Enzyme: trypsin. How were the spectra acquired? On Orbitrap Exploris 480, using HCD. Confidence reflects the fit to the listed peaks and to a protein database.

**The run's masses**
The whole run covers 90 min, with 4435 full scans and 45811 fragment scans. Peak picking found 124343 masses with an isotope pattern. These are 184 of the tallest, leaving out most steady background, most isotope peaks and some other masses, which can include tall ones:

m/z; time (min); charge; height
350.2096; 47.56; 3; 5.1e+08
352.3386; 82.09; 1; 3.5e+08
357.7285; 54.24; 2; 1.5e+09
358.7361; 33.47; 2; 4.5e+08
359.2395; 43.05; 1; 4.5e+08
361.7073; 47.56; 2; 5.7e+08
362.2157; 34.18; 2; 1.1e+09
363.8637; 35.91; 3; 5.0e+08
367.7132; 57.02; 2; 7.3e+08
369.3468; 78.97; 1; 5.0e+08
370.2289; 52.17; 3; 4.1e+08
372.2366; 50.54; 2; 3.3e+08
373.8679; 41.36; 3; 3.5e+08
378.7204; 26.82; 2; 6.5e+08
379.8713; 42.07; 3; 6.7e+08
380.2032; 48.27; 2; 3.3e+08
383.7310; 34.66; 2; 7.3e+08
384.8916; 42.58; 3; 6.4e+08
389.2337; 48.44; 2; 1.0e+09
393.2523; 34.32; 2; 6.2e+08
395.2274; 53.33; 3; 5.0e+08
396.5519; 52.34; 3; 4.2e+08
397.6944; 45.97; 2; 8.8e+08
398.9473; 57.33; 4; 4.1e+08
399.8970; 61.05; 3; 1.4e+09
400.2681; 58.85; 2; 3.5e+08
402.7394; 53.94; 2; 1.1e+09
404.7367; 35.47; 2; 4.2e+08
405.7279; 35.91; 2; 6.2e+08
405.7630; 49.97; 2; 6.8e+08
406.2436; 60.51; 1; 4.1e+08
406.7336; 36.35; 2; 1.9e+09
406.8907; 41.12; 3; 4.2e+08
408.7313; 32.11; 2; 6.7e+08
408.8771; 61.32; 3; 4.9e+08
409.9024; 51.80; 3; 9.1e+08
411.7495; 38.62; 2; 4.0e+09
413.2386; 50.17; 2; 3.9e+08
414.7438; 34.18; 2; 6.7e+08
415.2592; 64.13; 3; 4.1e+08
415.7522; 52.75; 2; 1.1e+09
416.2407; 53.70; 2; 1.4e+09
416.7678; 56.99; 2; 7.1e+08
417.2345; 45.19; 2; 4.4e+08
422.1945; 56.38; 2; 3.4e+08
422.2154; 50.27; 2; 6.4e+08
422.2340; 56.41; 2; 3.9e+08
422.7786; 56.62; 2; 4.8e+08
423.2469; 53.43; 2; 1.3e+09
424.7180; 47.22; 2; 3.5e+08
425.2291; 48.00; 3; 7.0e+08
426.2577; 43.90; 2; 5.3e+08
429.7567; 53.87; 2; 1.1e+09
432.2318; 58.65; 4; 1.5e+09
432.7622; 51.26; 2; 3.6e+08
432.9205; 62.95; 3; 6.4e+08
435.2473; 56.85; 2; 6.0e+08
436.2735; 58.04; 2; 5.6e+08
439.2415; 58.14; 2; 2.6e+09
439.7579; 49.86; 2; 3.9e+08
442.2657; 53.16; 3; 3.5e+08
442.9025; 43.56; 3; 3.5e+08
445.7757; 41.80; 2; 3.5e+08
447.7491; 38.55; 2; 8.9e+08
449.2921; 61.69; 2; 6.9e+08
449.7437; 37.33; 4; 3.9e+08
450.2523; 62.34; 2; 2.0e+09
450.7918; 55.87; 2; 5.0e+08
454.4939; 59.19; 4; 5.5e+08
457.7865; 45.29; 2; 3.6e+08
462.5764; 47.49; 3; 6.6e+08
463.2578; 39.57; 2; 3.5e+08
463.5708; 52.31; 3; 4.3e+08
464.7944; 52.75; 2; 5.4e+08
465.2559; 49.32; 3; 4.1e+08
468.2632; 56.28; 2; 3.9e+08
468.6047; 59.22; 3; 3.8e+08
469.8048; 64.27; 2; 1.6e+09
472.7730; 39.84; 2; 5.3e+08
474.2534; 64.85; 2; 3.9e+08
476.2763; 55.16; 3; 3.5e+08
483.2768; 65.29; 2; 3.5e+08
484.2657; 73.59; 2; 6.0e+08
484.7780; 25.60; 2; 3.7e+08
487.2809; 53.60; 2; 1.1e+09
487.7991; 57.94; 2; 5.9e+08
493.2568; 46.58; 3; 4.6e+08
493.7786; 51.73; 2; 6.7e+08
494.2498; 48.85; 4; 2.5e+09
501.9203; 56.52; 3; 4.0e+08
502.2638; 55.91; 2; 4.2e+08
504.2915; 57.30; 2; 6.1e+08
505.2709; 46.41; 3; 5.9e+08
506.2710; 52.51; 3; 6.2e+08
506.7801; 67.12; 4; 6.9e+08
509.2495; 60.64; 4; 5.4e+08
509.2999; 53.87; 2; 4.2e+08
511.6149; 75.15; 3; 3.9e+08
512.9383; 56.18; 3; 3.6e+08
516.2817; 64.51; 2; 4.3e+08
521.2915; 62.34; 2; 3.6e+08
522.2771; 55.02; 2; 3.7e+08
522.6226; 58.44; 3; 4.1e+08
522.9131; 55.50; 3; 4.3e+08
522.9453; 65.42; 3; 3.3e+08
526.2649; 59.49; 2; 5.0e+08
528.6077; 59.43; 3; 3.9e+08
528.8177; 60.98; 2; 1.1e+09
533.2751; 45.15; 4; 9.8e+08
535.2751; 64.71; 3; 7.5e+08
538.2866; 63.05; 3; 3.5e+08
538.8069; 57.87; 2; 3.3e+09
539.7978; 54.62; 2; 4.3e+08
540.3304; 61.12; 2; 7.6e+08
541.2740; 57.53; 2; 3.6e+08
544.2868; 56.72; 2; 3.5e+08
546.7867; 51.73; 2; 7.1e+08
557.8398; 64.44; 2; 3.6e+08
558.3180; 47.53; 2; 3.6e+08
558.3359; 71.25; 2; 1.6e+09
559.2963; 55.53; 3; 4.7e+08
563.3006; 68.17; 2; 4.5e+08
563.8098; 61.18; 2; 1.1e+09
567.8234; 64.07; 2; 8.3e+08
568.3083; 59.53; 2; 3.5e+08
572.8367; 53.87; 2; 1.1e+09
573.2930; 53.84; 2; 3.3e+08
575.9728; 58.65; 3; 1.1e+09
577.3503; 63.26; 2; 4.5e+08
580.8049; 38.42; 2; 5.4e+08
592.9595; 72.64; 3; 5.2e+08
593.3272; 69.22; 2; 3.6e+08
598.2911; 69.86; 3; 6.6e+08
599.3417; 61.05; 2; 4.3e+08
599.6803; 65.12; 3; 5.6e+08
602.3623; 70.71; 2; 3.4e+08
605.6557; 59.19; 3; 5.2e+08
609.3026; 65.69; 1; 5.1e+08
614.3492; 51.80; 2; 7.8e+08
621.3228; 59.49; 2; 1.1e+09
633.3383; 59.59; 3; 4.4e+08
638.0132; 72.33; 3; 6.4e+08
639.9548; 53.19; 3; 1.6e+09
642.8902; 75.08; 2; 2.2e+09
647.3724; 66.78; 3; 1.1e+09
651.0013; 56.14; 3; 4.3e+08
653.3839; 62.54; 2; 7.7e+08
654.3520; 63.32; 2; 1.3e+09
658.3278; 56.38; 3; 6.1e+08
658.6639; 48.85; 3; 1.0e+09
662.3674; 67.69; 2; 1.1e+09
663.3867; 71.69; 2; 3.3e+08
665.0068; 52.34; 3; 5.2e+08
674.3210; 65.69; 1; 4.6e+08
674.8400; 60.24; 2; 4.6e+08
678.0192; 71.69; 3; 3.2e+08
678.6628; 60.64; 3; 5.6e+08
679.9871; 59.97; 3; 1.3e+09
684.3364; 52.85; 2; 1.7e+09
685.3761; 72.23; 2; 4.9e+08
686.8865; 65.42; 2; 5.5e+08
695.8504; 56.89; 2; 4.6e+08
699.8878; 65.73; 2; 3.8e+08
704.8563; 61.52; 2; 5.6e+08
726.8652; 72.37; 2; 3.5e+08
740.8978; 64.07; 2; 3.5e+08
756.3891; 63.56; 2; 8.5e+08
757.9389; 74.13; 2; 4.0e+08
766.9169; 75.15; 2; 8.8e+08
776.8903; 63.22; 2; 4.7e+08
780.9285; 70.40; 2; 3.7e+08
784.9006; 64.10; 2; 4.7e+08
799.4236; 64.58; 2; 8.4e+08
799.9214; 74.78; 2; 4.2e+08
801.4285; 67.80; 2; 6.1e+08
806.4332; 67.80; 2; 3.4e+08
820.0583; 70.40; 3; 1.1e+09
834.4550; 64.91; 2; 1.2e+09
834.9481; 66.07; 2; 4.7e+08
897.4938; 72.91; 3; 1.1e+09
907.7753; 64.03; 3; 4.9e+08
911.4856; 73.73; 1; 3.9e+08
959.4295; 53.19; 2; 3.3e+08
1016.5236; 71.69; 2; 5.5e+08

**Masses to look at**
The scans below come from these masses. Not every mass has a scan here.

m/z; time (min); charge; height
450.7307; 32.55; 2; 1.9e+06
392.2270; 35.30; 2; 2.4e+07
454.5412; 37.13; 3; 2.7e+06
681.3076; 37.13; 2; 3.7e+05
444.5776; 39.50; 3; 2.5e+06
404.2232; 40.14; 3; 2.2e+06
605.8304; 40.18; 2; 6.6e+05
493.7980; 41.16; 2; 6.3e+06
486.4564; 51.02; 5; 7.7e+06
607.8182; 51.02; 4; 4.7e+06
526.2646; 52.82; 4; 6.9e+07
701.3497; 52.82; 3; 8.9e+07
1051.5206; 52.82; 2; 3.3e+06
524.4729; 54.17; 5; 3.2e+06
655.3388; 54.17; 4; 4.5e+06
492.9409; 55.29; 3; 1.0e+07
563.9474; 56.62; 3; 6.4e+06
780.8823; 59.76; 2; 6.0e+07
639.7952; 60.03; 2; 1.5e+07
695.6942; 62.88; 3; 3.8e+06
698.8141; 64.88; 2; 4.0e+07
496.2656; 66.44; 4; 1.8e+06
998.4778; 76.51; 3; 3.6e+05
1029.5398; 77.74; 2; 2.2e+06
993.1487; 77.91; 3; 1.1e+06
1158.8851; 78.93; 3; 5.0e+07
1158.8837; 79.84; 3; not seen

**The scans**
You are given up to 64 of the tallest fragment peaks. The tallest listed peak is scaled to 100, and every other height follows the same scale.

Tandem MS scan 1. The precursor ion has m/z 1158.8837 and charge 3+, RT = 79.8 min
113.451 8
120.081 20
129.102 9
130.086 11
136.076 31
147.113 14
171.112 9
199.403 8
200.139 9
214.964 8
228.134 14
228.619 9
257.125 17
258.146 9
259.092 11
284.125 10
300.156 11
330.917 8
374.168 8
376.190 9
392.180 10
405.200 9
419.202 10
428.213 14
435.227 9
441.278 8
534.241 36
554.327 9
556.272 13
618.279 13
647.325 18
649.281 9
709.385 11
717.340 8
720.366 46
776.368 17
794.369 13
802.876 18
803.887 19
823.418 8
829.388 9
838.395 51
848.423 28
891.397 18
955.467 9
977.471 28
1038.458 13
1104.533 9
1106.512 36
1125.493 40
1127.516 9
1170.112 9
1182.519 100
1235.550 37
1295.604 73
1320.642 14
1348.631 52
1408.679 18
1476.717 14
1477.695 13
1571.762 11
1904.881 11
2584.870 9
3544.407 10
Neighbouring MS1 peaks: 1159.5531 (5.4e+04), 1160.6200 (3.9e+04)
Identified fragments: 120.081 imm(F); 129.102 y1-H2O; 130.086 y1-NH3; 136.076 imm(Y); 147.113 y1; 171.112 int. IG; 200.139 int. VQ-CO; 228.134 int. VQ; 257.125 int. QQ; 258.146 y2-H2O; 259.092 int. EE; 300.156 int. ALD; 392.180 int. LDY; 405.200 y3; 419.202 b3; 428.213 int. QALD; 534.241 y4; 618.279 b10²⁺; 647.325 y5; 720.366 b6; 776.368 y6; 794.369 b13-NH3²⁺; 802.876 b13²⁺; 829.388 b14-H2O²⁺; 838.395 b14²⁺; 848.423 b7; 891.397 y7; 977.471 b8; 1038.458 y8; 1106.512 b9; 1125.493 y9; 1182.519 y10; 1235.550 b10; 1295.604 y11; 1320.642 a11; 1348.631 b11; 1408.679 y12; 1476.717 b12; 1571.762 y13
Peptide call: RFDTTVQEEEIQQALDYIIGSFDEIEEEK
Probability: 0.99

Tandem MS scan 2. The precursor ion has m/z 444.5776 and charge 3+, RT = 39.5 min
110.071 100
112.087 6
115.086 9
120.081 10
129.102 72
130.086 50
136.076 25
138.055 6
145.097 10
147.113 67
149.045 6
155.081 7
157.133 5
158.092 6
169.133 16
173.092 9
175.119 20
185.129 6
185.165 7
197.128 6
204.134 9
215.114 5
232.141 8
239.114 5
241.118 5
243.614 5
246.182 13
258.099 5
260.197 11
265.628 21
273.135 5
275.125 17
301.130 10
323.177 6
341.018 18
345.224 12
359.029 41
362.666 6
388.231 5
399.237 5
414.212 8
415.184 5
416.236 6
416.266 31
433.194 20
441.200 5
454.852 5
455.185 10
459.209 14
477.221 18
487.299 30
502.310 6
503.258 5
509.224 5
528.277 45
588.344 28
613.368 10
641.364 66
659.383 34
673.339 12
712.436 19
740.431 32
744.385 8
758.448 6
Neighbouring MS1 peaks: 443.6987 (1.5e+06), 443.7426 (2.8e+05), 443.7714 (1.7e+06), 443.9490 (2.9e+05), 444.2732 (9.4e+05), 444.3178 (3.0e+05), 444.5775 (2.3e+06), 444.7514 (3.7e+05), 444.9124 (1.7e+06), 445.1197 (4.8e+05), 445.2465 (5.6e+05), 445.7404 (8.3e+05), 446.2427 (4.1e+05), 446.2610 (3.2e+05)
Identified fragments: 110.071 imm(H); 112.087 imm(R-NH3); 145.097 int. AT-CO; 155.081 int. AT-H2O; 157.133 int. AL-CO; 158.092 y1-NH3; 169.133 int. PV-CO; 173.092 int. AT; 175.119 y1; 185.129 int. AL; 197.128 int. PV; 215.114 y2-NH3; 232.141 y2; 239.114 b4²⁺; 275.125 b2; 345.224 y3; 399.237 y4-NH3; 414.212 b8-H2O²⁺; 416.266 y4; 459.209 b4-H2O; 477.221 b4; 487.299 y5; 588.344 y6; 659.383 y7; 673.339 b6; 744.385 b7; 758.448 y8
Peptide call: HHTTPVATAALGR
Probability: 0.99

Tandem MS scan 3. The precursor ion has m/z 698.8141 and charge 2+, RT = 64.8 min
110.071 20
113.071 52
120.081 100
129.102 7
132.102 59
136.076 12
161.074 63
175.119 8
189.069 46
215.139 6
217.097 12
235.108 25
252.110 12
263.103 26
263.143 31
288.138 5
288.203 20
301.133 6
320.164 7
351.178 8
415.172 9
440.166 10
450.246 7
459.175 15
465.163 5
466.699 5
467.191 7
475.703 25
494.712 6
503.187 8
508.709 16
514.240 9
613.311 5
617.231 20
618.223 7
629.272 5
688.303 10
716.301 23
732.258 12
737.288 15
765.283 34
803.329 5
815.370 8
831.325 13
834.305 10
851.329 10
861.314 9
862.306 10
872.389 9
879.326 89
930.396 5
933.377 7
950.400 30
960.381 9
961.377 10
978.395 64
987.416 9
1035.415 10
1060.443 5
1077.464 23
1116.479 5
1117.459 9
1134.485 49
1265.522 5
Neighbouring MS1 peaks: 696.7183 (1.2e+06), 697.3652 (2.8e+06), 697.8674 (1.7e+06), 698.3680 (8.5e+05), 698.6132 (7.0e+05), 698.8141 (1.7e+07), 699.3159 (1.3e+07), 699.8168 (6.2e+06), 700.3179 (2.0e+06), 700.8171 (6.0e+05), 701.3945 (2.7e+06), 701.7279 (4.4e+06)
Identified fragments: 110.071 imm(H); 120.081 imm(F); 132.102 y1; 136.076 imm(Y); 161.074 int. GM-CO; 189.069 int. GM; 235.108 a2; 252.110 int. HN; 263.103 b2; 263.143 y2; 288.138 int. VGM; 320.164 y3; 351.178 int. HNV; 415.172 int. YHN; 440.166 b7²⁺; 450.246 int. HNVV; 465.163 b4; 503.187 int. SDYH; 514.240 int. YHNV; 737.288 a6; 765.283 b6; 851.329 a7; 861.314 b7-H2O; 862.306 b7-NH3; 879.326 b7; 950.400 a8; 960.381 b8-H2O; 961.377 b8-NH3; 978.395 b8; 1060.443 b9-NH3; 1077.464 b9; 1116.479 b10-H2O; 1117.459 b10-NH3; 1134.485 b10; 1265.522 b11
Peptide call: FDSDYHNVVGML
Probability: 0.99

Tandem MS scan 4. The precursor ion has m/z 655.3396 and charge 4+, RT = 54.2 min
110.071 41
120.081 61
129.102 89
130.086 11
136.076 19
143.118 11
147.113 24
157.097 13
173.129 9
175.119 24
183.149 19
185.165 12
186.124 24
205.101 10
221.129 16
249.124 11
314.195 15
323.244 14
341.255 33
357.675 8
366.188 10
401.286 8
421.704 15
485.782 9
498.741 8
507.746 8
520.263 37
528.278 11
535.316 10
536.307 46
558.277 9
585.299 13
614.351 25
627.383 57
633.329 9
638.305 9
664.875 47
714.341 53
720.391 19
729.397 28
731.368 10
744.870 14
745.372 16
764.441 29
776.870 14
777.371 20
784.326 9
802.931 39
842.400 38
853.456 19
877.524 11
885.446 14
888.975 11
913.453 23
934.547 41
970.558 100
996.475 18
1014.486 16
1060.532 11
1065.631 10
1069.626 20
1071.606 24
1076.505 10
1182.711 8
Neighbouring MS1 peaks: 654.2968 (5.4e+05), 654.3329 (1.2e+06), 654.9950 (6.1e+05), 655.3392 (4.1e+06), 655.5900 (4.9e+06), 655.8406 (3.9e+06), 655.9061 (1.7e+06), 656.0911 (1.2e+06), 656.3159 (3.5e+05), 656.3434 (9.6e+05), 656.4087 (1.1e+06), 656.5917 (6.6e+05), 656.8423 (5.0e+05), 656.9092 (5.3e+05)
Identified fragments: 110.071 imm(H); 120.081 imm(F); 129.102 int. GV-CO; 157.097 int. GV; 175.119 y1; 221.129 int. TF-CO; 249.124 int. TF; 314.195 y5²⁺; 357.675 b6²⁺; 401.286 y3; 421.704 b7²⁺; 498.741 b9-H2O²⁺; 507.746 b9²⁺; 528.278 b4; 536.307 y9²⁺; 585.299 b5; 614.351 y11²⁺; 627.383 y5; 664.875 y12²⁺; 714.341 b6; 720.391 y13-H2O²⁺; 729.397 y13²⁺; 764.441 y6; 802.931 y14²⁺; 842.400 b7; 853.456 y15²⁺; 877.524 y7; 888.975 y16²⁺; 934.547 y8; 996.475 b18²⁺; 1014.486 b9; 1071.606 y9
Peptide call: IREEGEQATFETGVHGIHPELIR
Probability: 0.60
Close rivals: IREEGEQATFETGVHGLHPEIIR (prob. 0.35)
These differ only by I and L, which have the same mass.

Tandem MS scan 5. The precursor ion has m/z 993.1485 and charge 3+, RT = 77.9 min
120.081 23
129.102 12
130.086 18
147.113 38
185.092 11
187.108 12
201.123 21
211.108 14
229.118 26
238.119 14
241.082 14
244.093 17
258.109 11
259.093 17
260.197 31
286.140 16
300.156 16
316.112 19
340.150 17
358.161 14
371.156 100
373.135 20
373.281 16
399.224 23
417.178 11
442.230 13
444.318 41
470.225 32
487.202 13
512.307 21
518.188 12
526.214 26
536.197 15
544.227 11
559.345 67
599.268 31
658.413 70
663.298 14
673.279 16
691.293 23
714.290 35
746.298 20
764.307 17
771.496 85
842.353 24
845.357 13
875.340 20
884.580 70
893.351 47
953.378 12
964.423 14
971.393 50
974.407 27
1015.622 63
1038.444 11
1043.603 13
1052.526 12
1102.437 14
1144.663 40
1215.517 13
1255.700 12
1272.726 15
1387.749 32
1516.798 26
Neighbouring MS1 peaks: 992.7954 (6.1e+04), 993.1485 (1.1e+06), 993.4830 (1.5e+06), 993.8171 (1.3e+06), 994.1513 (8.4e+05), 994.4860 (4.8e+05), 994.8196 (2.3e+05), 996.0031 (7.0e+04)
Identified fragments: 120.081 imm(F); 129.102 y1-H2O; 130.086 y1-NH3; 147.113 y1; 185.092 int. PS; 201.123 a2; 211.108 b2-H2O; 229.118 b2; 241.082 int. EE-H2O; 244.093 int. DQ; 258.109 int. QE; 259.093 int. EE; 260.197 y2; 286.140 int. ADV; 300.156 int. DAL; 316.112 int. EEG; 340.150 b3-H2O; 358.161 b3; 371.156 int. PSAD; 373.135 int. EDQ; 373.281 y3; 399.224 int. LVDA; 444.318 y4; 470.225 int. PSADV; 487.202 b4; 526.214 b5-H2O; 544.227 b5; 559.345 y5; 599.268 int. PSADVE; 658.413 y6; 663.298 a6; 673.279 b6-H2O; 691.293 b6; 771.496 y7; 875.340 b8-H2O; 884.580 y8; 893.351 b8; 974.407 b9-H2O; 1015.622 y9; 1144.663 y10; 1255.700 y11-NH3; 1272.726 y11; 1387.749 y12; 1516.798 y13
Peptide call: EVEEGFSDVPSADVEDQEMLLVDALIK
Probability: 0.99

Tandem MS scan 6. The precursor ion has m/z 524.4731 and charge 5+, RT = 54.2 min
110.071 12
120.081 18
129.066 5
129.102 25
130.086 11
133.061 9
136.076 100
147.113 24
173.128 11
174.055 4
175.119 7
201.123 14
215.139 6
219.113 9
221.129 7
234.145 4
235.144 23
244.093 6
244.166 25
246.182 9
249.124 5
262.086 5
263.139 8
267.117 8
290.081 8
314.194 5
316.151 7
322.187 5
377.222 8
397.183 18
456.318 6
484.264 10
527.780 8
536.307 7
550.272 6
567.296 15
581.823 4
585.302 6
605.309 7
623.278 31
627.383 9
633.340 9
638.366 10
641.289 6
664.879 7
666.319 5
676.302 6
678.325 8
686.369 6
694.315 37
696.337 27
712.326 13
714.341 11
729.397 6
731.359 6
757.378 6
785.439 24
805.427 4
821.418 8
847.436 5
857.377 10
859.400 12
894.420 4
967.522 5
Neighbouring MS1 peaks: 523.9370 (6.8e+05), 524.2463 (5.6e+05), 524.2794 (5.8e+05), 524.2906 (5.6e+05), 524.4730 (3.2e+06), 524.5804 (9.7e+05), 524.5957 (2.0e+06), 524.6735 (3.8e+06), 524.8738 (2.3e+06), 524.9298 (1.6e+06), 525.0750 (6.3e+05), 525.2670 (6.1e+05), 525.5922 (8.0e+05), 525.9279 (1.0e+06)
Identified fragments: 110.071 imm(H); 120.081 imm(F); 175.119 y1; 314.194 y5²⁺; 536.307 y9²⁺; 585.302 b5; 627.383 y5; 664.879 y12²⁺; 714.341 b6; 729.397 y13²⁺
Peptide call: IREEGEQATFETGVHGIHPELIR
Probability: 0.55
Close rivals: IREEGEQATFETGVHGLHPEIIR (prob. 0.35)
These differ only by I and L, which have the same mass.

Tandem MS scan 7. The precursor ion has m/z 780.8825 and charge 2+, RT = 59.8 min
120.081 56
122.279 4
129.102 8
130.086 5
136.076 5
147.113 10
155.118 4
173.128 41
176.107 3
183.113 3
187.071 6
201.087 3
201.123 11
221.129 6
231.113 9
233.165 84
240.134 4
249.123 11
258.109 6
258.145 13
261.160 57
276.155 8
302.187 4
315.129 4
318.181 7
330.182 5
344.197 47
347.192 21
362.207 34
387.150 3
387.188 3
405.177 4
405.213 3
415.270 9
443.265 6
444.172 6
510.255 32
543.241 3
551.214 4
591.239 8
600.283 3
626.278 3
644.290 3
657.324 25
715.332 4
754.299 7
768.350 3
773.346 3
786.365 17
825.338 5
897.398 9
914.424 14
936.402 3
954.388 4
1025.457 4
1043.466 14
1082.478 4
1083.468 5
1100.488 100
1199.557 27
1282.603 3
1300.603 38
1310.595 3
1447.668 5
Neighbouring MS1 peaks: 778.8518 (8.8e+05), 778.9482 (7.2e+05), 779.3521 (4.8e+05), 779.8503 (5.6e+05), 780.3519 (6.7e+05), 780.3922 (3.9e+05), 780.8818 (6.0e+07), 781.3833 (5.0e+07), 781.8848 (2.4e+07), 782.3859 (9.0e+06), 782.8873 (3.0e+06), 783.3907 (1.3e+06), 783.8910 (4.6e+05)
Identified fragments: 120.081 imm(F); 129.102 y1-H2O; 130.086 y1-NH3; 136.076 imm(Y); 147.113 y1; 173.128 int. TV-CO; 183.113 int. TV-H2O; 187.071 int. GE; 201.087 int. AE; 201.123 int. TV; 221.129 int. FT-CO; 231.113 int. FT-H2O; 233.165 a2; 249.123 int. FT; 258.109 int. EQ; 258.145 y2-H2O; 261.160 b2; 276.155 y2; 315.129 int. GEQ; 344.197 b3-H2O; 347.192 y3; 362.207 b3; 387.150 int. EQE; 387.188 int. TVGE; 405.177 int. QEF; 405.213 int. FTVG; 443.265 b4-H2O; 444.172 int. GEQE; 510.255 y4; 600.283 y10²⁺; 657.324 y5; 715.332 y12-H2O²⁺; 768.350 y6-H2O; 786.365 y6; 897.398 y7-NH3; 914.424 y7; 1025.457 y8-H2O; 1043.466 y8; 1082.478 y9-H2O; 1083.468 y9-NH3; 1100.488 y9; 1199.557 y10; 1282.603 y11-H2O; 1300.603 y11; 1447.668 y12
Peptide call: IFTVGEQEFYAEK
Probability: 0.99

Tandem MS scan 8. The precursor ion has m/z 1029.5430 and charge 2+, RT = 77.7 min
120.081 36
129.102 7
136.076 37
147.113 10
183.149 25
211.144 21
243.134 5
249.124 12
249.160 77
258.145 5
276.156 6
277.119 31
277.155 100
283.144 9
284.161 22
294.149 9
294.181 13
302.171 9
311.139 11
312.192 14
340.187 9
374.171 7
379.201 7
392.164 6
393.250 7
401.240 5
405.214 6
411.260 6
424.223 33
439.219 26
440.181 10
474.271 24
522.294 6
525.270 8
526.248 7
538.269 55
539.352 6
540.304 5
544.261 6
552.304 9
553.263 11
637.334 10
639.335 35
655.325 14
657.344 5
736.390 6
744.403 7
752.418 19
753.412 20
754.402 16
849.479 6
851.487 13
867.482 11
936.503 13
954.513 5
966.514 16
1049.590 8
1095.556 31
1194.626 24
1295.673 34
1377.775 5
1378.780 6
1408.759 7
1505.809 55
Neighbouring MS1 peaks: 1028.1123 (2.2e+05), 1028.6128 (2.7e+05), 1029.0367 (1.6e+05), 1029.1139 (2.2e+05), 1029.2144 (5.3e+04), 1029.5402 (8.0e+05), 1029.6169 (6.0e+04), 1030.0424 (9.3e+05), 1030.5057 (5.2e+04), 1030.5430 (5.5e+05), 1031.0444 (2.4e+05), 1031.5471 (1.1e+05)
Identified fragments: 120.081 imm(F); 129.102 y1-H2O; 136.076 imm(Y); 147.113 y1; 183.149 int. PL-CO; 211.144 int. PL; 249.124 int. FE-CO; 249.160 a2; 258.145 y2-H2O; 276.156 y2; 277.119 int. FE; 277.155 b2; 283.144 int. YF-CO; 294.181 int. PLT-H2O; 311.139 int. YF; 312.192 int. PLT; 340.187 int. EPL; 374.171 int. FEP; 411.260 int. PLTV; 424.223 b3; 439.219 y3; 440.181 int. YFE; 525.270 a4; 540.304 int. PLTVE; 552.304 y4; 553.263 b4; 639.335 y5; 655.325 int. PLTVED; 744.403 y13-H2O²⁺; 752.418 y6; 753.412 y13²⁺; 851.487 y7; 966.514 y8; 1095.556 y9; 1194.626 y10; 1295.673 y11; 1408.759 y12; 1505.809 y13
Peptide call: LYFEPLTVEDVLSIYEK
Probability: 0.99

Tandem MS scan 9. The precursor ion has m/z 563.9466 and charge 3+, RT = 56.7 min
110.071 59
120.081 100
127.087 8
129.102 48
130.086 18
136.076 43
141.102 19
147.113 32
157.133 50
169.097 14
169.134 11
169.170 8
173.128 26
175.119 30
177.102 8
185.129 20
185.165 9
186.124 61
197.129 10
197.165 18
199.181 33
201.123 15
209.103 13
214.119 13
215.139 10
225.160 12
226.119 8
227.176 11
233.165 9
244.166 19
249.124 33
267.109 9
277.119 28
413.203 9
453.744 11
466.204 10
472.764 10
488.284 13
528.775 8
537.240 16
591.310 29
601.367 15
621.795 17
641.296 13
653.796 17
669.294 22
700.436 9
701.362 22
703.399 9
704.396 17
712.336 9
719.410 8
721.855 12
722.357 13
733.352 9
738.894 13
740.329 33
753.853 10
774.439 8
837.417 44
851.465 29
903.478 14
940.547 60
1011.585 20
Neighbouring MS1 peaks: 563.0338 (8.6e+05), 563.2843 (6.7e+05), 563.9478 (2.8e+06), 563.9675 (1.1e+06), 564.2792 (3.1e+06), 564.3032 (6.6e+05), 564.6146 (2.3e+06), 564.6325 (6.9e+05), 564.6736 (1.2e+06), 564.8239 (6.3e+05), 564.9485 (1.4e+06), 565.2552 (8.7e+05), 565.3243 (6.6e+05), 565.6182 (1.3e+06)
Identified fragments: 110.071 imm(H); 120.081 imm(F); 129.102 y1-H2O; 130.086 y1-NH3; 147.113 y1; 209.103 b2; 413.203 int. PVSE; 537.240 b6-H2O; 641.296 y5; 669.294 b7; 712.336 a8; 722.357 y6-H2O; 740.329 b8; 837.417 y7
Peptide call: HATGTSNAIPVSEMFK
Probability: 0.90

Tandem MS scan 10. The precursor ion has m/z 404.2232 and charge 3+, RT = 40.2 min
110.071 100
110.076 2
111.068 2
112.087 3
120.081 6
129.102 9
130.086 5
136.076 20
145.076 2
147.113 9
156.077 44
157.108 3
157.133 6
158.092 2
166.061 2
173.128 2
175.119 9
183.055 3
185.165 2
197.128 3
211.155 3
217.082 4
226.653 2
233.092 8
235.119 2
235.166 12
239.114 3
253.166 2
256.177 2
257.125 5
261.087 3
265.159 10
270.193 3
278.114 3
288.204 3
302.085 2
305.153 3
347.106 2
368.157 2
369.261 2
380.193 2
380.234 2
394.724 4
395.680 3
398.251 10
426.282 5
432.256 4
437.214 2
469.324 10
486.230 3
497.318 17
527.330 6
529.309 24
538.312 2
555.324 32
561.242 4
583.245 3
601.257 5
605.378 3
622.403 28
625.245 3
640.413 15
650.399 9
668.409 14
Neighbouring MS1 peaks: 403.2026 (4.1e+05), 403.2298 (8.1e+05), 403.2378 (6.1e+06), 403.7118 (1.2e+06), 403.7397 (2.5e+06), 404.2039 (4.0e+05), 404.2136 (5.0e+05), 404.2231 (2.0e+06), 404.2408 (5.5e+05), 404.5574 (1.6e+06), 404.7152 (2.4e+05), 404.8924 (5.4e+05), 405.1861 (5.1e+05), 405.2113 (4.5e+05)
Identified fragments: 110.071 imm(H); 112.087 imm(R-NH3); 156.077 y1; 239.114 y2-H2O; 253.166 b2-NH3; 257.125 y2; 270.193 b2; 368.157 y3-NH3; 398.251 b3; 469.324 a4; 486.230 y4; 497.318 b4; 583.245 y5-H2O; 601.257 y5
Peptide call: LRQVIDTQTH
Probability: 0.99

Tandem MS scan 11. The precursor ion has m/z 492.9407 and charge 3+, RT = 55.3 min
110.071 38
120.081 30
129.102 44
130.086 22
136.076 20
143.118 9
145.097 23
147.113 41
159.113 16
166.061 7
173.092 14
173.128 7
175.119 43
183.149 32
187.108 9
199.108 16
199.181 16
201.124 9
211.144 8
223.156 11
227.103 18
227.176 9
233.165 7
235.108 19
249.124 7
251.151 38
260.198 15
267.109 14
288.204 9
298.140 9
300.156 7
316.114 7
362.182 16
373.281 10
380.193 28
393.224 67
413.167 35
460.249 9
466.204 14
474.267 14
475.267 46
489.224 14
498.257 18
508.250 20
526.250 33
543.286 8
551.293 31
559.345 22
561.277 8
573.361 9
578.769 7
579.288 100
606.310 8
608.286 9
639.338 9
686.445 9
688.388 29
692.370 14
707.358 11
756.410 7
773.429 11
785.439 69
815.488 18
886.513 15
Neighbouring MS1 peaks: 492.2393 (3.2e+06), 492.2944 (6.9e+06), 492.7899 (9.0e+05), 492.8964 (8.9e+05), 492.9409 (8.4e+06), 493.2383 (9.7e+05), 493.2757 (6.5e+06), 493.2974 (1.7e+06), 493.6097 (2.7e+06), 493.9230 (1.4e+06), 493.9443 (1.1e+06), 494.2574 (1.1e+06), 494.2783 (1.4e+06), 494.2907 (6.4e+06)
Identified fragments: 110.071 imm(H); 129.102 y1-H2O; 130.086 y1-NH3; 147.113 y1; 183.149 int. LP-CO; 199.108 int. PE-CO; 199.181 int. LI-CO; 211.144 int. LP; 223.156 a2; 227.103 int. PE; 227.176 int. LI; 251.151 b2; 260.198 y2; 267.109 int. HE; 298.140 int. PEA; 300.156 int. ADL; 316.114 int. EAD; 362.182 b3-H2O; 373.281 y3; 380.193 b3; 393.224 y7²⁺; 413.167 int. PEAD; 508.250 b5; 526.250 int. PEADL; 551.293 a6; 559.345 y5; 561.277 b6-H2O; 579.288 b6; 639.338 int. PEADLI; 688.388 y6; 692.370 b7; 785.439 y7
Peptide call: LHEAGALPEADLIK
Probability: 0.99

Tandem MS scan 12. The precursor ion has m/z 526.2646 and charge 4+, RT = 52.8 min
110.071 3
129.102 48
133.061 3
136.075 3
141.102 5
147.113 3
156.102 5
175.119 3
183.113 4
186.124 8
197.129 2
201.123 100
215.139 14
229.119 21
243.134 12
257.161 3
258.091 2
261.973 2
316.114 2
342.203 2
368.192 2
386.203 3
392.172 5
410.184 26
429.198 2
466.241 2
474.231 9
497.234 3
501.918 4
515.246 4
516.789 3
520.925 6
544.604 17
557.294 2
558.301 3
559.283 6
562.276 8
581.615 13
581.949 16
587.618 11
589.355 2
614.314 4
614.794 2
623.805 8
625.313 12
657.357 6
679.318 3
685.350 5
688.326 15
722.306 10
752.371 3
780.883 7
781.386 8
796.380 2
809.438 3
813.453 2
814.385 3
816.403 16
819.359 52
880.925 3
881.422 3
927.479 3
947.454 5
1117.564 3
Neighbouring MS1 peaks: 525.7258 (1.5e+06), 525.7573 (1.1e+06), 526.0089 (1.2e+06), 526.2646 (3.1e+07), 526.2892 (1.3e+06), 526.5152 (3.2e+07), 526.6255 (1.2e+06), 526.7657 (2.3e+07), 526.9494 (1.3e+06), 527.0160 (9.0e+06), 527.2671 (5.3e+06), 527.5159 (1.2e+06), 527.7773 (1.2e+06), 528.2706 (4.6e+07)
Identified fragments: 175.119 y1; 186.124 int. GK; 201.123 a2; 215.139 int. LE-CO; 229.119 b2; 243.134 int. LE; 257.161 int. AGK; 258.091 int. PC(cam); 316.114 int. EEG; 342.203 b3; 386.203 int. EAGK; 392.172 y3; 410.184 y7²⁺; 429.198 int. EEGI; 474.231 y8²⁺; 501.918 y13³⁺; 520.925 y14³⁺; 544.604 y15³⁺; 559.283 y10²⁺; 562.276 y5; 587.618 y16³⁺; 614.794 y11-H2O²⁺; 623.805 y11²⁺; 625.313 y17³⁺; 679.318 y12-H2O²⁺; 688.326 y12²⁺; 722.306 y6; 752.371 y13²⁺; 780.883 y14²⁺; 781.386 y14²⁺+i; 816.403 y15²⁺; 819.359 y7; 880.925 y16²⁺; 881.422 y16²⁺+i; 947.454 y8; 1117.564 y10
Peptide call: DILEAGKEEGIKPC(cam)GLGC(cam)R
Probability: 0.99

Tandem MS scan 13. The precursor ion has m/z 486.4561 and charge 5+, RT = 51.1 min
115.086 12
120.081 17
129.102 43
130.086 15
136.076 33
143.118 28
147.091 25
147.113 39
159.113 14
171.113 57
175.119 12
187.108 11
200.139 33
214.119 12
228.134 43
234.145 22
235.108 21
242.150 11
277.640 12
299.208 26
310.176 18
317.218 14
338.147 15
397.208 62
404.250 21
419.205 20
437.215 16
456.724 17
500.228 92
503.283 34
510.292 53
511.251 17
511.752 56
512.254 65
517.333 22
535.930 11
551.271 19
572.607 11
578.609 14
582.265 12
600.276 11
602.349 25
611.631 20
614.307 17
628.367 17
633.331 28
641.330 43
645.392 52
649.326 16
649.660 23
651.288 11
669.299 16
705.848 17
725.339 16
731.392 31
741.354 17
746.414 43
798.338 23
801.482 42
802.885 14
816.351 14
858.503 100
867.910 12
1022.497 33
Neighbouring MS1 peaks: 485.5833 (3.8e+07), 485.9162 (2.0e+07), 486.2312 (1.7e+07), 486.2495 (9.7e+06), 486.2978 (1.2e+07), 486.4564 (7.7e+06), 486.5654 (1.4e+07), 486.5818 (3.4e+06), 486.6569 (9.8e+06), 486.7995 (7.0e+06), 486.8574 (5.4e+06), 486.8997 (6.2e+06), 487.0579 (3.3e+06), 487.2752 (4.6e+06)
Identified fragments: 143.118 a2; 171.113 b2; 175.119 y1; 187.108 y4³⁺; 242.150 b3; 578.609 y16³⁺; 611.631 y17³⁺; 641.330 y12²⁺; 649.326 y18³⁺; 649.660 y18³⁺+i; 705.848 y13²⁺; 802.885 y15²⁺
Peptide call: LGAAAVIVEGHEAGGHLGTERPMR
Probability: 0.90
Probably co-isolated: EAHVYSEMISYK, charge 3, m/z 486.23; its peaks: 147.113 y1; 310.176 y2; 338.147 b3; 397.208 y3; 437.215 b4; 510.292 y4; 600.276 b5; 816.351 b7

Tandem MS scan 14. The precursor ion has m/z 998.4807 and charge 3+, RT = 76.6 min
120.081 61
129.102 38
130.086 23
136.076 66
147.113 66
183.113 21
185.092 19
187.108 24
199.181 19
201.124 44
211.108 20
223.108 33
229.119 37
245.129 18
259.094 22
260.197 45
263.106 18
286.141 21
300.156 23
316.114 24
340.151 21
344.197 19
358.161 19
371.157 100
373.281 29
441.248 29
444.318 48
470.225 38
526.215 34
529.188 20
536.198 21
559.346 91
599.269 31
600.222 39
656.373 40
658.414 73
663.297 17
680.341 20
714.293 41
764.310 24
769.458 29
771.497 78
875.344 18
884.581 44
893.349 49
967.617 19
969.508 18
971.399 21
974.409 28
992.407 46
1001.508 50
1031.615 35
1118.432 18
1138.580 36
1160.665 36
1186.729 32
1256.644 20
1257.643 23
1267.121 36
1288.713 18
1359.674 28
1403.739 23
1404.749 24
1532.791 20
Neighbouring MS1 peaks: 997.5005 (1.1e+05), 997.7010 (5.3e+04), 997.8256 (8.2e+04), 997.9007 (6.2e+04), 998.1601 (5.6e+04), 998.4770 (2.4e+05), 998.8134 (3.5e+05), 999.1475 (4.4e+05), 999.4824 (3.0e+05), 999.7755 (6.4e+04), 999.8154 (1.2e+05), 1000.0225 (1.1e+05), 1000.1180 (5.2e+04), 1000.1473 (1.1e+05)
Compared with scan 5, the neutral mass is about 16.00 Da heavier. The peaks in common include scan 5's y1, y2, y3, y4, y5, y6, y7 and y8. Shifted by that mass: that scan's y9 to 1031.615, y10 to 1160.665, y11 to 1288.713, y12 to 1403.739, y13 to 1532.791.
Identified fragments: 120.081 imm(F); 129.102 y1-H2O; 130.086 y1-NH3; 147.113 y1; 185.092 int. PS; 201.124 a2; 211.108 b2-H2O; 229.119 b2; 259.094 int. EE; 260.197 y2; 286.141 int. ADV; 300.156 int. DAL; 316.114 int. EEG; 340.151 b3-H2O; 358.161 b3; 371.157 int. PSAD; 373.281 y3; 444.318 y4; 470.225 int. PSADV; 526.215 b5-H2O; 559.346 y5; 599.269 int. PSADVE; 658.414 y6; 771.497 y7; 875.344 b8-H2O; 884.581 y8; 893.349 b8; 967.617 y9-CH4SO; 969.508 y18-CH4SO²⁺; 974.409 b9-H2O; 1001.508 y18²⁺; 1031.615 y9; 1160.665 y10; 1288.713 y11; 1403.739 y12; 1404.749 y12+i; 1532.791 y13
Peptide call: EVEEGFSDVPSADVEDQEM(ox)LLVDALIK
Probability: 0.99

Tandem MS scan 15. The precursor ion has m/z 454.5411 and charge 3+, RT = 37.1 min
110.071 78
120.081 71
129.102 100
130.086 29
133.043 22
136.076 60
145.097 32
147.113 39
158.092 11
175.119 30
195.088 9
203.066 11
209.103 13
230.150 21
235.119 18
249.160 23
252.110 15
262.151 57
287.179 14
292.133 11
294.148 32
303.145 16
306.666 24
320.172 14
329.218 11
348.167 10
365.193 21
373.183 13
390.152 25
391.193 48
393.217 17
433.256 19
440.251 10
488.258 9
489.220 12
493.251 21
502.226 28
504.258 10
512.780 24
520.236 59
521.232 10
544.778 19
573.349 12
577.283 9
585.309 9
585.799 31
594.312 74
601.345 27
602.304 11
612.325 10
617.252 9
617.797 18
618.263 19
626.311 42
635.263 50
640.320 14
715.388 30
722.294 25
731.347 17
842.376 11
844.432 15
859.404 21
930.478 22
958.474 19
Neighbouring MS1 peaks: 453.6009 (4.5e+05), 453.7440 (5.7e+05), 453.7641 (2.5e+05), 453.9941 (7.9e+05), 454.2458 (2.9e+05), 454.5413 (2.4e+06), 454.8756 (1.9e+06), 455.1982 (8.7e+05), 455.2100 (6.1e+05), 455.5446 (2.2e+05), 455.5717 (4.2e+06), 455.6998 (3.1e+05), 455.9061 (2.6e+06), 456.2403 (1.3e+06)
Identified fragments: 110.071 imm(H); 120.081 imm(F); 158.092 y1-NH3; 175.119 y1; 252.110 y4-NH3²⁺; 262.151 y2; 348.167 b3-NH3; 365.193 b3; 373.183 y3-H2O; 391.193 y3; 493.251 b5; 502.226 y4-H2O; 520.236 y4; 612.325 a6; 617.252 y5-H2O; 635.263 y5; 640.320 b6; 722.294 y6; 842.376 b8
Peptide call: LNHAGFSDEESR
Probability: 0.99

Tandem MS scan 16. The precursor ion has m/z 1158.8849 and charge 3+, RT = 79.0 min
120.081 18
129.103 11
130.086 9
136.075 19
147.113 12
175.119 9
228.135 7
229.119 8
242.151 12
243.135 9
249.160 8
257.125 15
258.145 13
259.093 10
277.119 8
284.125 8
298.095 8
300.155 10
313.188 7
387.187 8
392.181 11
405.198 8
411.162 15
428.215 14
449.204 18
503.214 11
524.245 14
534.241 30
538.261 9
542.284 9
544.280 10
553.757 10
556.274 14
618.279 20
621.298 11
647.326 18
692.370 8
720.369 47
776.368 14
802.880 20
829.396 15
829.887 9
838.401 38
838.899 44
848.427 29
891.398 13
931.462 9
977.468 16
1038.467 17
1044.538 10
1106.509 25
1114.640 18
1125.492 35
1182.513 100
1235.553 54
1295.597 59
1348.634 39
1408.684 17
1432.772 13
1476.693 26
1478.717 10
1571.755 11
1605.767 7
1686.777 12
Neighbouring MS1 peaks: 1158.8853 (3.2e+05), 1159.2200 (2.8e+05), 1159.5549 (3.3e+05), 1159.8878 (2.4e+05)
Same precursor as scan 1. Shared peaks include that scan's y6, y7, y8, y9, y10, y11, y12 and y13.
Identified fragments: 120.081 imm(F); 129.103 y1-H2O; 130.086 y1-NH3; 136.075 imm(Y); 147.113 y1; 228.135 int. VQ; 229.119 int. LD; 242.151 int. IQ; 243.135 int. EI; 257.125 int. QQ; 258.145 y2-H2O; 259.093 int. EE; 300.155 int. ALD; 313.188 int. QAL; 387.187 y3-H2O; 392.181 int. LDY; 405.198 y3; 428.215 int. QALD; 534.241 y4; 553.757 b9²⁺; 618.279 b10²⁺; 621.298 b5; 647.326 y5; 692.370 a6; 720.369 b6; 776.368 y6; 802.880 b13²⁺; 829.396 b14-H2O²⁺; 829.887 b14-NH3²⁺; 838.401 b14²⁺; 838.899 b14²⁺+i; 848.427 b7; 891.398 y7; 977.468 b8; 1038.467 y8; 1106.509 b9; 1125.492 y9; 1182.513 y10; 1235.553 b10; 1295.597 y11; 1348.634 b11; 1408.684 y12; 1476.693 b12; 1571.755 y13; 1686.777 y14
Peptide call: RFDTTVQEEEIQQALDYIIGSFDEIEEEK
Probability: 0.99

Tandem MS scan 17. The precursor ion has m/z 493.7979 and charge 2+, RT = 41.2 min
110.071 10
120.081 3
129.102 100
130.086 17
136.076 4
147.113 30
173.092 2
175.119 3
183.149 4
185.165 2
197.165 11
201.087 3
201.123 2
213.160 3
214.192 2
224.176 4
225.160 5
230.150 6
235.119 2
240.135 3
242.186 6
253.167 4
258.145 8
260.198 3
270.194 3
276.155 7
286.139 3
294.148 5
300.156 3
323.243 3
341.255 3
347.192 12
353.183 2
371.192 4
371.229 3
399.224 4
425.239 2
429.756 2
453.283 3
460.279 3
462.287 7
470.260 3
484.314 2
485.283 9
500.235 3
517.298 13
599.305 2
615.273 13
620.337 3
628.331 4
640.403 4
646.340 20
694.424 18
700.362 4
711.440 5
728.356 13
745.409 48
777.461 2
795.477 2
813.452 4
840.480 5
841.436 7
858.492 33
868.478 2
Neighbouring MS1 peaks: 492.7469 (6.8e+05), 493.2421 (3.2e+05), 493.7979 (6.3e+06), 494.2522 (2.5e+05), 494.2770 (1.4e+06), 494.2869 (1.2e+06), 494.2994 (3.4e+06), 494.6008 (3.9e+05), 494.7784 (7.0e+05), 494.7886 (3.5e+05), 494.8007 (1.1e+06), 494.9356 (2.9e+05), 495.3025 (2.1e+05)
Identified fragments: 129.102 y1-H2O; 130.086 y1-NH3; 147.113 y1; 173.092 int. AE-CO; 185.165 int. LV-CO; 201.087 int. AE; 213.160 int. LV; 214.192 a2; 224.176 b2-H2O; 225.160 b2-NH3; 242.186 b2; 258.145 y2-H2O; 276.155 y2; 286.139 int. VEG; 300.156 int. EGL; 323.243 b3-H2O; 341.255 b3; 347.192 y3; 371.192 int. EGLA; 399.224 int. LVEG; 460.279 y4; 485.283 p-NH3²⁺; 517.298 y5; 628.331 y6-H2O; 640.403 b6; 646.340 y6; 711.440 b7; 745.409 y7; 840.480 b8; 858.492 y8
Peptide call: KLVEGLAEK
Probability: 0.99

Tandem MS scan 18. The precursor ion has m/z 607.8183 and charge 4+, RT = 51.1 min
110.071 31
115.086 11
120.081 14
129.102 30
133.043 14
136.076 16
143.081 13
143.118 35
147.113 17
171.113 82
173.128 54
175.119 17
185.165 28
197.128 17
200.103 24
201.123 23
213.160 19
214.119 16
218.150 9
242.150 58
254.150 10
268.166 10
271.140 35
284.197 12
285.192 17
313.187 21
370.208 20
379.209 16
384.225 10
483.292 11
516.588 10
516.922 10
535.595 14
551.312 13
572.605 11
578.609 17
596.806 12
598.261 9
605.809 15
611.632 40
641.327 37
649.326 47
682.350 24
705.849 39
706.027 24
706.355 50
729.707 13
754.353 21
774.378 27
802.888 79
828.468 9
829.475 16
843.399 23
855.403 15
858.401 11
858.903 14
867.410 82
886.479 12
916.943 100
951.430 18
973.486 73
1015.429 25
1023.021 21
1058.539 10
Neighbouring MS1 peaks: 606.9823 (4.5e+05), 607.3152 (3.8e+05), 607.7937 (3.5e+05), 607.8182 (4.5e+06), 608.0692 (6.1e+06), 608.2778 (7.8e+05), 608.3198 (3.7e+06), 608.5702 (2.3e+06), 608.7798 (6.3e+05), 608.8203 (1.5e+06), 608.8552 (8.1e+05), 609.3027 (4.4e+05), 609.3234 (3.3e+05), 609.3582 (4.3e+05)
Same neutral mass as scan 13, at another charge and at about the same time. The peaks in common include scan 13's b3, y1, y12²⁺, y13²⁺, y15²⁺, y16³⁺, y17³⁺ and y18³⁺.
Identified fragments: 110.071 imm(H); 115.086 int. AA-CO; 143.081 int. AA; 143.118 a2; 171.113 b2; 175.119 y1; 185.165 int. VI-CO; 200.103 int. GAA; 213.160 int. VI; 214.119 int. AAA; 242.150 b3; 271.140 int. GAAA; 284.197 int. AVI; 285.192 a4; 313.187 b4; 384.225 b5; 483.292 b6; 516.588 y14³⁺; 516.922 y14³⁺+i; 535.595 y15³⁺; 578.609 y16³⁺; 596.806 y11-H2O²⁺; 605.809 y11²⁺; 611.632 y17³⁺; 641.327 y12²⁺; 649.326 y18³⁺; 682.350 y19³⁺; 705.849 y13²⁺; 706.027 y20³⁺; 706.355 y20³⁺+i; 729.707 y21³⁺; 774.378 y14²⁺; 802.888 y15²⁺; 858.401 y16-H2O²⁺; 858.903 y16-NH3²⁺; 867.410 y16²⁺; 916.943 y17²⁺; 973.486 y18²⁺; 1023.021 y19²⁺; 1058.539 y20²⁺
Peptide call: LGAAAVIVEGHEAGGHLGTERPMR
Probability: 0.99

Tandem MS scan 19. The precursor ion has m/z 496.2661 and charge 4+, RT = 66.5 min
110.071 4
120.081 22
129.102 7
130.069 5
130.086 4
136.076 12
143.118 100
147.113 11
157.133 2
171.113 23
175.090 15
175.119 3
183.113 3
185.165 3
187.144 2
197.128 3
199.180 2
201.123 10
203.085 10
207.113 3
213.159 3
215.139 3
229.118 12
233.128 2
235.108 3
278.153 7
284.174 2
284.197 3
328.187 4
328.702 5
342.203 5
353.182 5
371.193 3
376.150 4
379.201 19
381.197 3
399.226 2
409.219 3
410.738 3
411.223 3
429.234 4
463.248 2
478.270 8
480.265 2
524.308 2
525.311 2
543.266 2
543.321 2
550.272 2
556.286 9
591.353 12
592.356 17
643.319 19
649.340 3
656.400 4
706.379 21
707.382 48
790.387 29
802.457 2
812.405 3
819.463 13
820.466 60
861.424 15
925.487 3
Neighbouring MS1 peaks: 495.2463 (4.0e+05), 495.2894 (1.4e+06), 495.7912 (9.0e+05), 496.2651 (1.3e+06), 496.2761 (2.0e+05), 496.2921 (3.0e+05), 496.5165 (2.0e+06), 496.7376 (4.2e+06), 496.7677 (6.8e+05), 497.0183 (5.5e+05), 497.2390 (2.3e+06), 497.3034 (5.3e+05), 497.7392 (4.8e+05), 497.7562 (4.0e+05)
Identified fragments: 110.071 imm(H); 129.102 y1-H2O; 130.086 y1-NH3; 136.076 imm(Y); 147.113 y1; 207.113 y3²⁺; 215.139 a2; 284.174 y2; 353.182 b3-H2O; 371.193 b3; 463.248 y7²⁺; 550.272 y4; 649.340 y5; 812.405 y6; 925.487 y7
Peptide call: ELQVPYDLVLYVHEHK
Probability: 0.90
Probably co-isolated: GIIDLVTMK, charge 2, m/z 495.29; its peaks: 171.113 b2; 278.153 y2; 284.197 b3; 379.201 y3; 399.226 b4; 478.270 y4; 591.353 y5; 706.379 y6; 819.463 y7

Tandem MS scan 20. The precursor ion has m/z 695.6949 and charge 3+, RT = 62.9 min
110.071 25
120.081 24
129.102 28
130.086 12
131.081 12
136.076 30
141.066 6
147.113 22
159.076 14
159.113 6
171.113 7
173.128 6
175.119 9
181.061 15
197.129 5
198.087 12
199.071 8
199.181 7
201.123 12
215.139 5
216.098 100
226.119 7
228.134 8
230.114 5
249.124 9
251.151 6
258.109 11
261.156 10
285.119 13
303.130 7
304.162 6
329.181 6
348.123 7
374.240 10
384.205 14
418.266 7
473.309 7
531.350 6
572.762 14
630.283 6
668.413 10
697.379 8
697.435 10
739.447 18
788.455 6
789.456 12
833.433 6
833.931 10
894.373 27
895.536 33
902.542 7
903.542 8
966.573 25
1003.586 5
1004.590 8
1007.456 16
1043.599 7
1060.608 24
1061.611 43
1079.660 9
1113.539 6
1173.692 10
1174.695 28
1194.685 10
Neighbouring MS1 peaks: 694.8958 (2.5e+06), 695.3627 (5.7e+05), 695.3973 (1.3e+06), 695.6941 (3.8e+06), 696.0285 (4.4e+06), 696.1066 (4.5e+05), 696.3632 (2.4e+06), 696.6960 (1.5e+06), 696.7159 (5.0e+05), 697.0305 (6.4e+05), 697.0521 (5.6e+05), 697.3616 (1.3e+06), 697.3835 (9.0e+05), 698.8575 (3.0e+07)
Identified fragments: 110.071 imm(H); 129.102 y1-H2O; 130.086 y1-NH3; 131.081 a2; 141.066 b2-H2O; 147.113 y1; 159.076 b2; 171.113 int. VA; 198.087 b3-H2O; 201.123 y4-NH3²⁺; 216.098 b3; 228.134 int. VQ; 230.114 int. QE-CO; 251.151 int. HL; 258.109 int. QE; 285.119 b4-H2O; 303.130 b4; 348.123 int. TMD; 418.266 y4; 531.350 y5; 668.413 y6; 739.447 y7; 833.433 y16-H2O²⁺; 833.931 y16-NH3²⁺; 895.536 y9; 966.573 y10; 1079.660 y11; 1194.685 y12
Peptide call: ASGSVQETMDLAGVAHLSAIK
Probability: 0.99

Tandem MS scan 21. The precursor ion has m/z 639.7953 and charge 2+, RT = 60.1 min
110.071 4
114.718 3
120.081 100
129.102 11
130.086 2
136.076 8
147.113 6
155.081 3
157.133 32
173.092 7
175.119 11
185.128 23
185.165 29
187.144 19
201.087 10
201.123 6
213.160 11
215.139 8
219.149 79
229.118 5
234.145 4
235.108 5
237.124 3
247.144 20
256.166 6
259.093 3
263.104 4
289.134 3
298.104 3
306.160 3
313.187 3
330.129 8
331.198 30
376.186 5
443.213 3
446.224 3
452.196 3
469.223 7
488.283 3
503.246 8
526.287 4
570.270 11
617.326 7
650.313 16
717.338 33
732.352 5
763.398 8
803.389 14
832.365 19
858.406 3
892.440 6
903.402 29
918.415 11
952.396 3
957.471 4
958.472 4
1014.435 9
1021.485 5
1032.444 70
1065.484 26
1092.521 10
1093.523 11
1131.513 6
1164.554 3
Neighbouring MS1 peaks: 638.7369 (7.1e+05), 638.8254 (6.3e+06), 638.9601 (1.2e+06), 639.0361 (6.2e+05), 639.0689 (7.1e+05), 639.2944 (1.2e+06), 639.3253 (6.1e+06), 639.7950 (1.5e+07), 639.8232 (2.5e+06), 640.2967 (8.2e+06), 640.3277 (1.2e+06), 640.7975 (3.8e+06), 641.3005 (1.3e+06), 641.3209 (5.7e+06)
Identified fragments: 120.081 imm(F); 136.076 imm(Y); 173.092 int. EA-CO; 175.119 y1; 201.087 int. EA; 201.123 int. VE-CO; 219.149 a2; 229.118 int. VE; 235.108 int. DF-CO; 247.144 b2; 263.104 int. DF; 289.134 y2-NH3; 306.160 y2; 376.186 b3; 452.196 y3-NH3; 469.223 y3; 570.270 y4; 717.338 y5; 832.365 y6; 903.402 y7; 1014.435 y8-H2O; 1032.444 y8; 1131.513 y9
Peptide call: FVEADFTYMR
Probability: 0.99
Probably co-isolated: ALAEEIFGDPSK, charge 2, m/z 638.83; its peaks: 147.113 y1; 185.128 b2; 234.145 y2; 256.166 b3; 331.198 y3; 446.224 y4; 503.246 y5; 650.313 y6; 763.398 y7; 892.440 y8; 1021.485 y9; 1092.521 y10

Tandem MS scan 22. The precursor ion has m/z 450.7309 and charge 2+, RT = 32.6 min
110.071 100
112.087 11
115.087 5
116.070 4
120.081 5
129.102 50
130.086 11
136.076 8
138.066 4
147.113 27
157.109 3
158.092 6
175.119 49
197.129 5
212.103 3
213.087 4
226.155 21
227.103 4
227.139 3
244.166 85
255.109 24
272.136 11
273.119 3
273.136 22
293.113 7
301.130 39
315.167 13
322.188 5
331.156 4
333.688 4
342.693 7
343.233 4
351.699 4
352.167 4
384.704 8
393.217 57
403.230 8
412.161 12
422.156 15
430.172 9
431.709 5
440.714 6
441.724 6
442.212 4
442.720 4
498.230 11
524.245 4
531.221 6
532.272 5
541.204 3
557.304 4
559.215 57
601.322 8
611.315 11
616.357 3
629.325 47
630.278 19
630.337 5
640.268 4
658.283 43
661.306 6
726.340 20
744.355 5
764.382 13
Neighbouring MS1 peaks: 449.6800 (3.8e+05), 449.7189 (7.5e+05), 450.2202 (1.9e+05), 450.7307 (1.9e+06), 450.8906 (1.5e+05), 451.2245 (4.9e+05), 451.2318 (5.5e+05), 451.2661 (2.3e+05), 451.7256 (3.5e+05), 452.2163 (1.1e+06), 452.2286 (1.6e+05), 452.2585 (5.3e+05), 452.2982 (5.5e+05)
Identified fragments: 112.087 imm(R-NH3); 157.109 y1-H2O; 158.092 y1-NH3; 175.119 y1; 255.109 b2-NH3; 272.136 b2; 273.119 y2-NH3; 315.167 y5²⁺; 384.704 y6-NH3²⁺; 393.217 y6²⁺; 403.230 y3; 441.724 p-H2O²⁺; 498.230 b4; 532.272 y4; 611.315 b5; 629.325 y5; 726.340 b6
Peptide call: DRPEIDR
Probability: 0.99

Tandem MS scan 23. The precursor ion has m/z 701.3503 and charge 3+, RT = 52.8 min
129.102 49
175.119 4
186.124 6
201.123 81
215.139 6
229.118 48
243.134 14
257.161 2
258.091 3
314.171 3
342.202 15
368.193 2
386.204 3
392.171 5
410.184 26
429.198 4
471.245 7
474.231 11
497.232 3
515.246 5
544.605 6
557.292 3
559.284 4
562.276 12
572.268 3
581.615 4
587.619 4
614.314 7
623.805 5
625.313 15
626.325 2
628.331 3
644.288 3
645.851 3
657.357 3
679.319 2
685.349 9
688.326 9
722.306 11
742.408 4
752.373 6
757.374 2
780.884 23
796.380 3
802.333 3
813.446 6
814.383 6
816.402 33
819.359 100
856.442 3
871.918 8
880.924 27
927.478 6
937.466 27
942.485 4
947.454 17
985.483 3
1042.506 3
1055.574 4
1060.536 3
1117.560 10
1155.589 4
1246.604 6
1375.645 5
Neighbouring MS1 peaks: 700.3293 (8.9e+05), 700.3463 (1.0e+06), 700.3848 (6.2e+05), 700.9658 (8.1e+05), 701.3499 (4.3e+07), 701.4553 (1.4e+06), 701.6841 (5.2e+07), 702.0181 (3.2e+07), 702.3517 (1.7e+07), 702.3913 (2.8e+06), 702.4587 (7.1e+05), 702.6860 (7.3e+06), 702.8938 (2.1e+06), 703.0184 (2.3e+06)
Same neutral mass as scan 12, in a different charge state and at about the same time. Shared peaks include that scan's y11²⁺, y12²⁺, y13²⁺, y14²⁺, y15²⁺, y16²⁺, y16³⁺ and y17³⁺.
Identified fragments: 175.119 y1; 186.124 int. GK; 201.123 a2; 215.139 int. LE-CO; 229.118 b2; 243.134 int. LE; 257.161 int. AGK; 258.091 int. PC(cam); 314.171 int. LEA; 342.202 b3; 386.204 int. EAGK; 392.171 y3; 410.184 y7²⁺; 429.198 int. EEGI; 471.245 b4; 474.231 y8²⁺; 559.284 y10²⁺; 562.276 y5; 587.619 y16³⁺; 623.805 y11²⁺; 625.313 y17³⁺; 679.319 y12-H2O²⁺; 688.326 y12²⁺; 722.306 y6; 752.373 y13²⁺; 780.884 y14²⁺; 802.333 y7-NH3; 816.402 y15²⁺; 819.359 y7; 856.442 b8; 871.918 y16-H2O²⁺; 880.924 y16²⁺; 937.466 y17²⁺; 947.454 y8; 985.483 b9; 1042.506 b10; 1060.536 y9; 1117.560 y10; 1155.589 b11; 1246.604 y11; 1375.645 y12
Peptide call: DILEAGKEEGIKPC(cam)GLGC(cam)R
Probability: 0.99

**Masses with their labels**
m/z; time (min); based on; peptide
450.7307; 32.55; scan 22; DRPEIDR
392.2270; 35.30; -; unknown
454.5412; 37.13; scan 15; LNHAGFSDEESR
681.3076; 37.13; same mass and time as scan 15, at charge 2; LNHAGFSDEESR
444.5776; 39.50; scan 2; HHTTPVATAALGR
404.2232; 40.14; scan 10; LRQVIDTQTH
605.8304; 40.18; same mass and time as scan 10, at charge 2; LRQVIDTQTH
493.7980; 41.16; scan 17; KLVEGLAEK
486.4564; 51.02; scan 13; LGAAAVIVEGHEAGGHLGTERPMR
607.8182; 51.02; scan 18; LGAAAVIVEGHEAGGHLGTERPMR
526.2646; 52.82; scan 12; DILEAGKEEGIKPC(cam)GLGC(cam)R
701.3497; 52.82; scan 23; DILEAGKEEGIKPC(cam)GLGC(cam)R
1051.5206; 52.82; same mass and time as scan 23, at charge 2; DILEAGKEEGIKPC(cam)GLGC(cam)R
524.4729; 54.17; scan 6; IREEGEQATFETGVHGIHPELIR (I or L uncertain)
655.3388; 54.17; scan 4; IREEGEQATFETGVHGIHPELIR (I or L uncertain)
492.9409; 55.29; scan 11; LHEAGALPEADLIK
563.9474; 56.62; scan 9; HATGTSNAIPVSEMFK
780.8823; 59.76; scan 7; IFTVGEQEFYAEK
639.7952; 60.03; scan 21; FVEADFTYMR
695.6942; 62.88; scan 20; ASGSVQETMDLAGVAHLSAIK
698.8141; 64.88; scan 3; FDSDYHNVVGML
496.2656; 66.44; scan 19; ELQVPYDLVLYVHEHK
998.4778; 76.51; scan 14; EVEEGFSDVPSADVEDQEM(ox)LLVDALIK
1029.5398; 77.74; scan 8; LYFEPLTVEDVLSIYEK
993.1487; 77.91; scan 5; EVEEGFSDVPSADVEDQEMLLVDALIK
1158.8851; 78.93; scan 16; RFDTTVQEEEIQQALDYIIGSFDEIEEEK
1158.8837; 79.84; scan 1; RFDTTVQEEEIQQALDYIIGSFDEIEEEK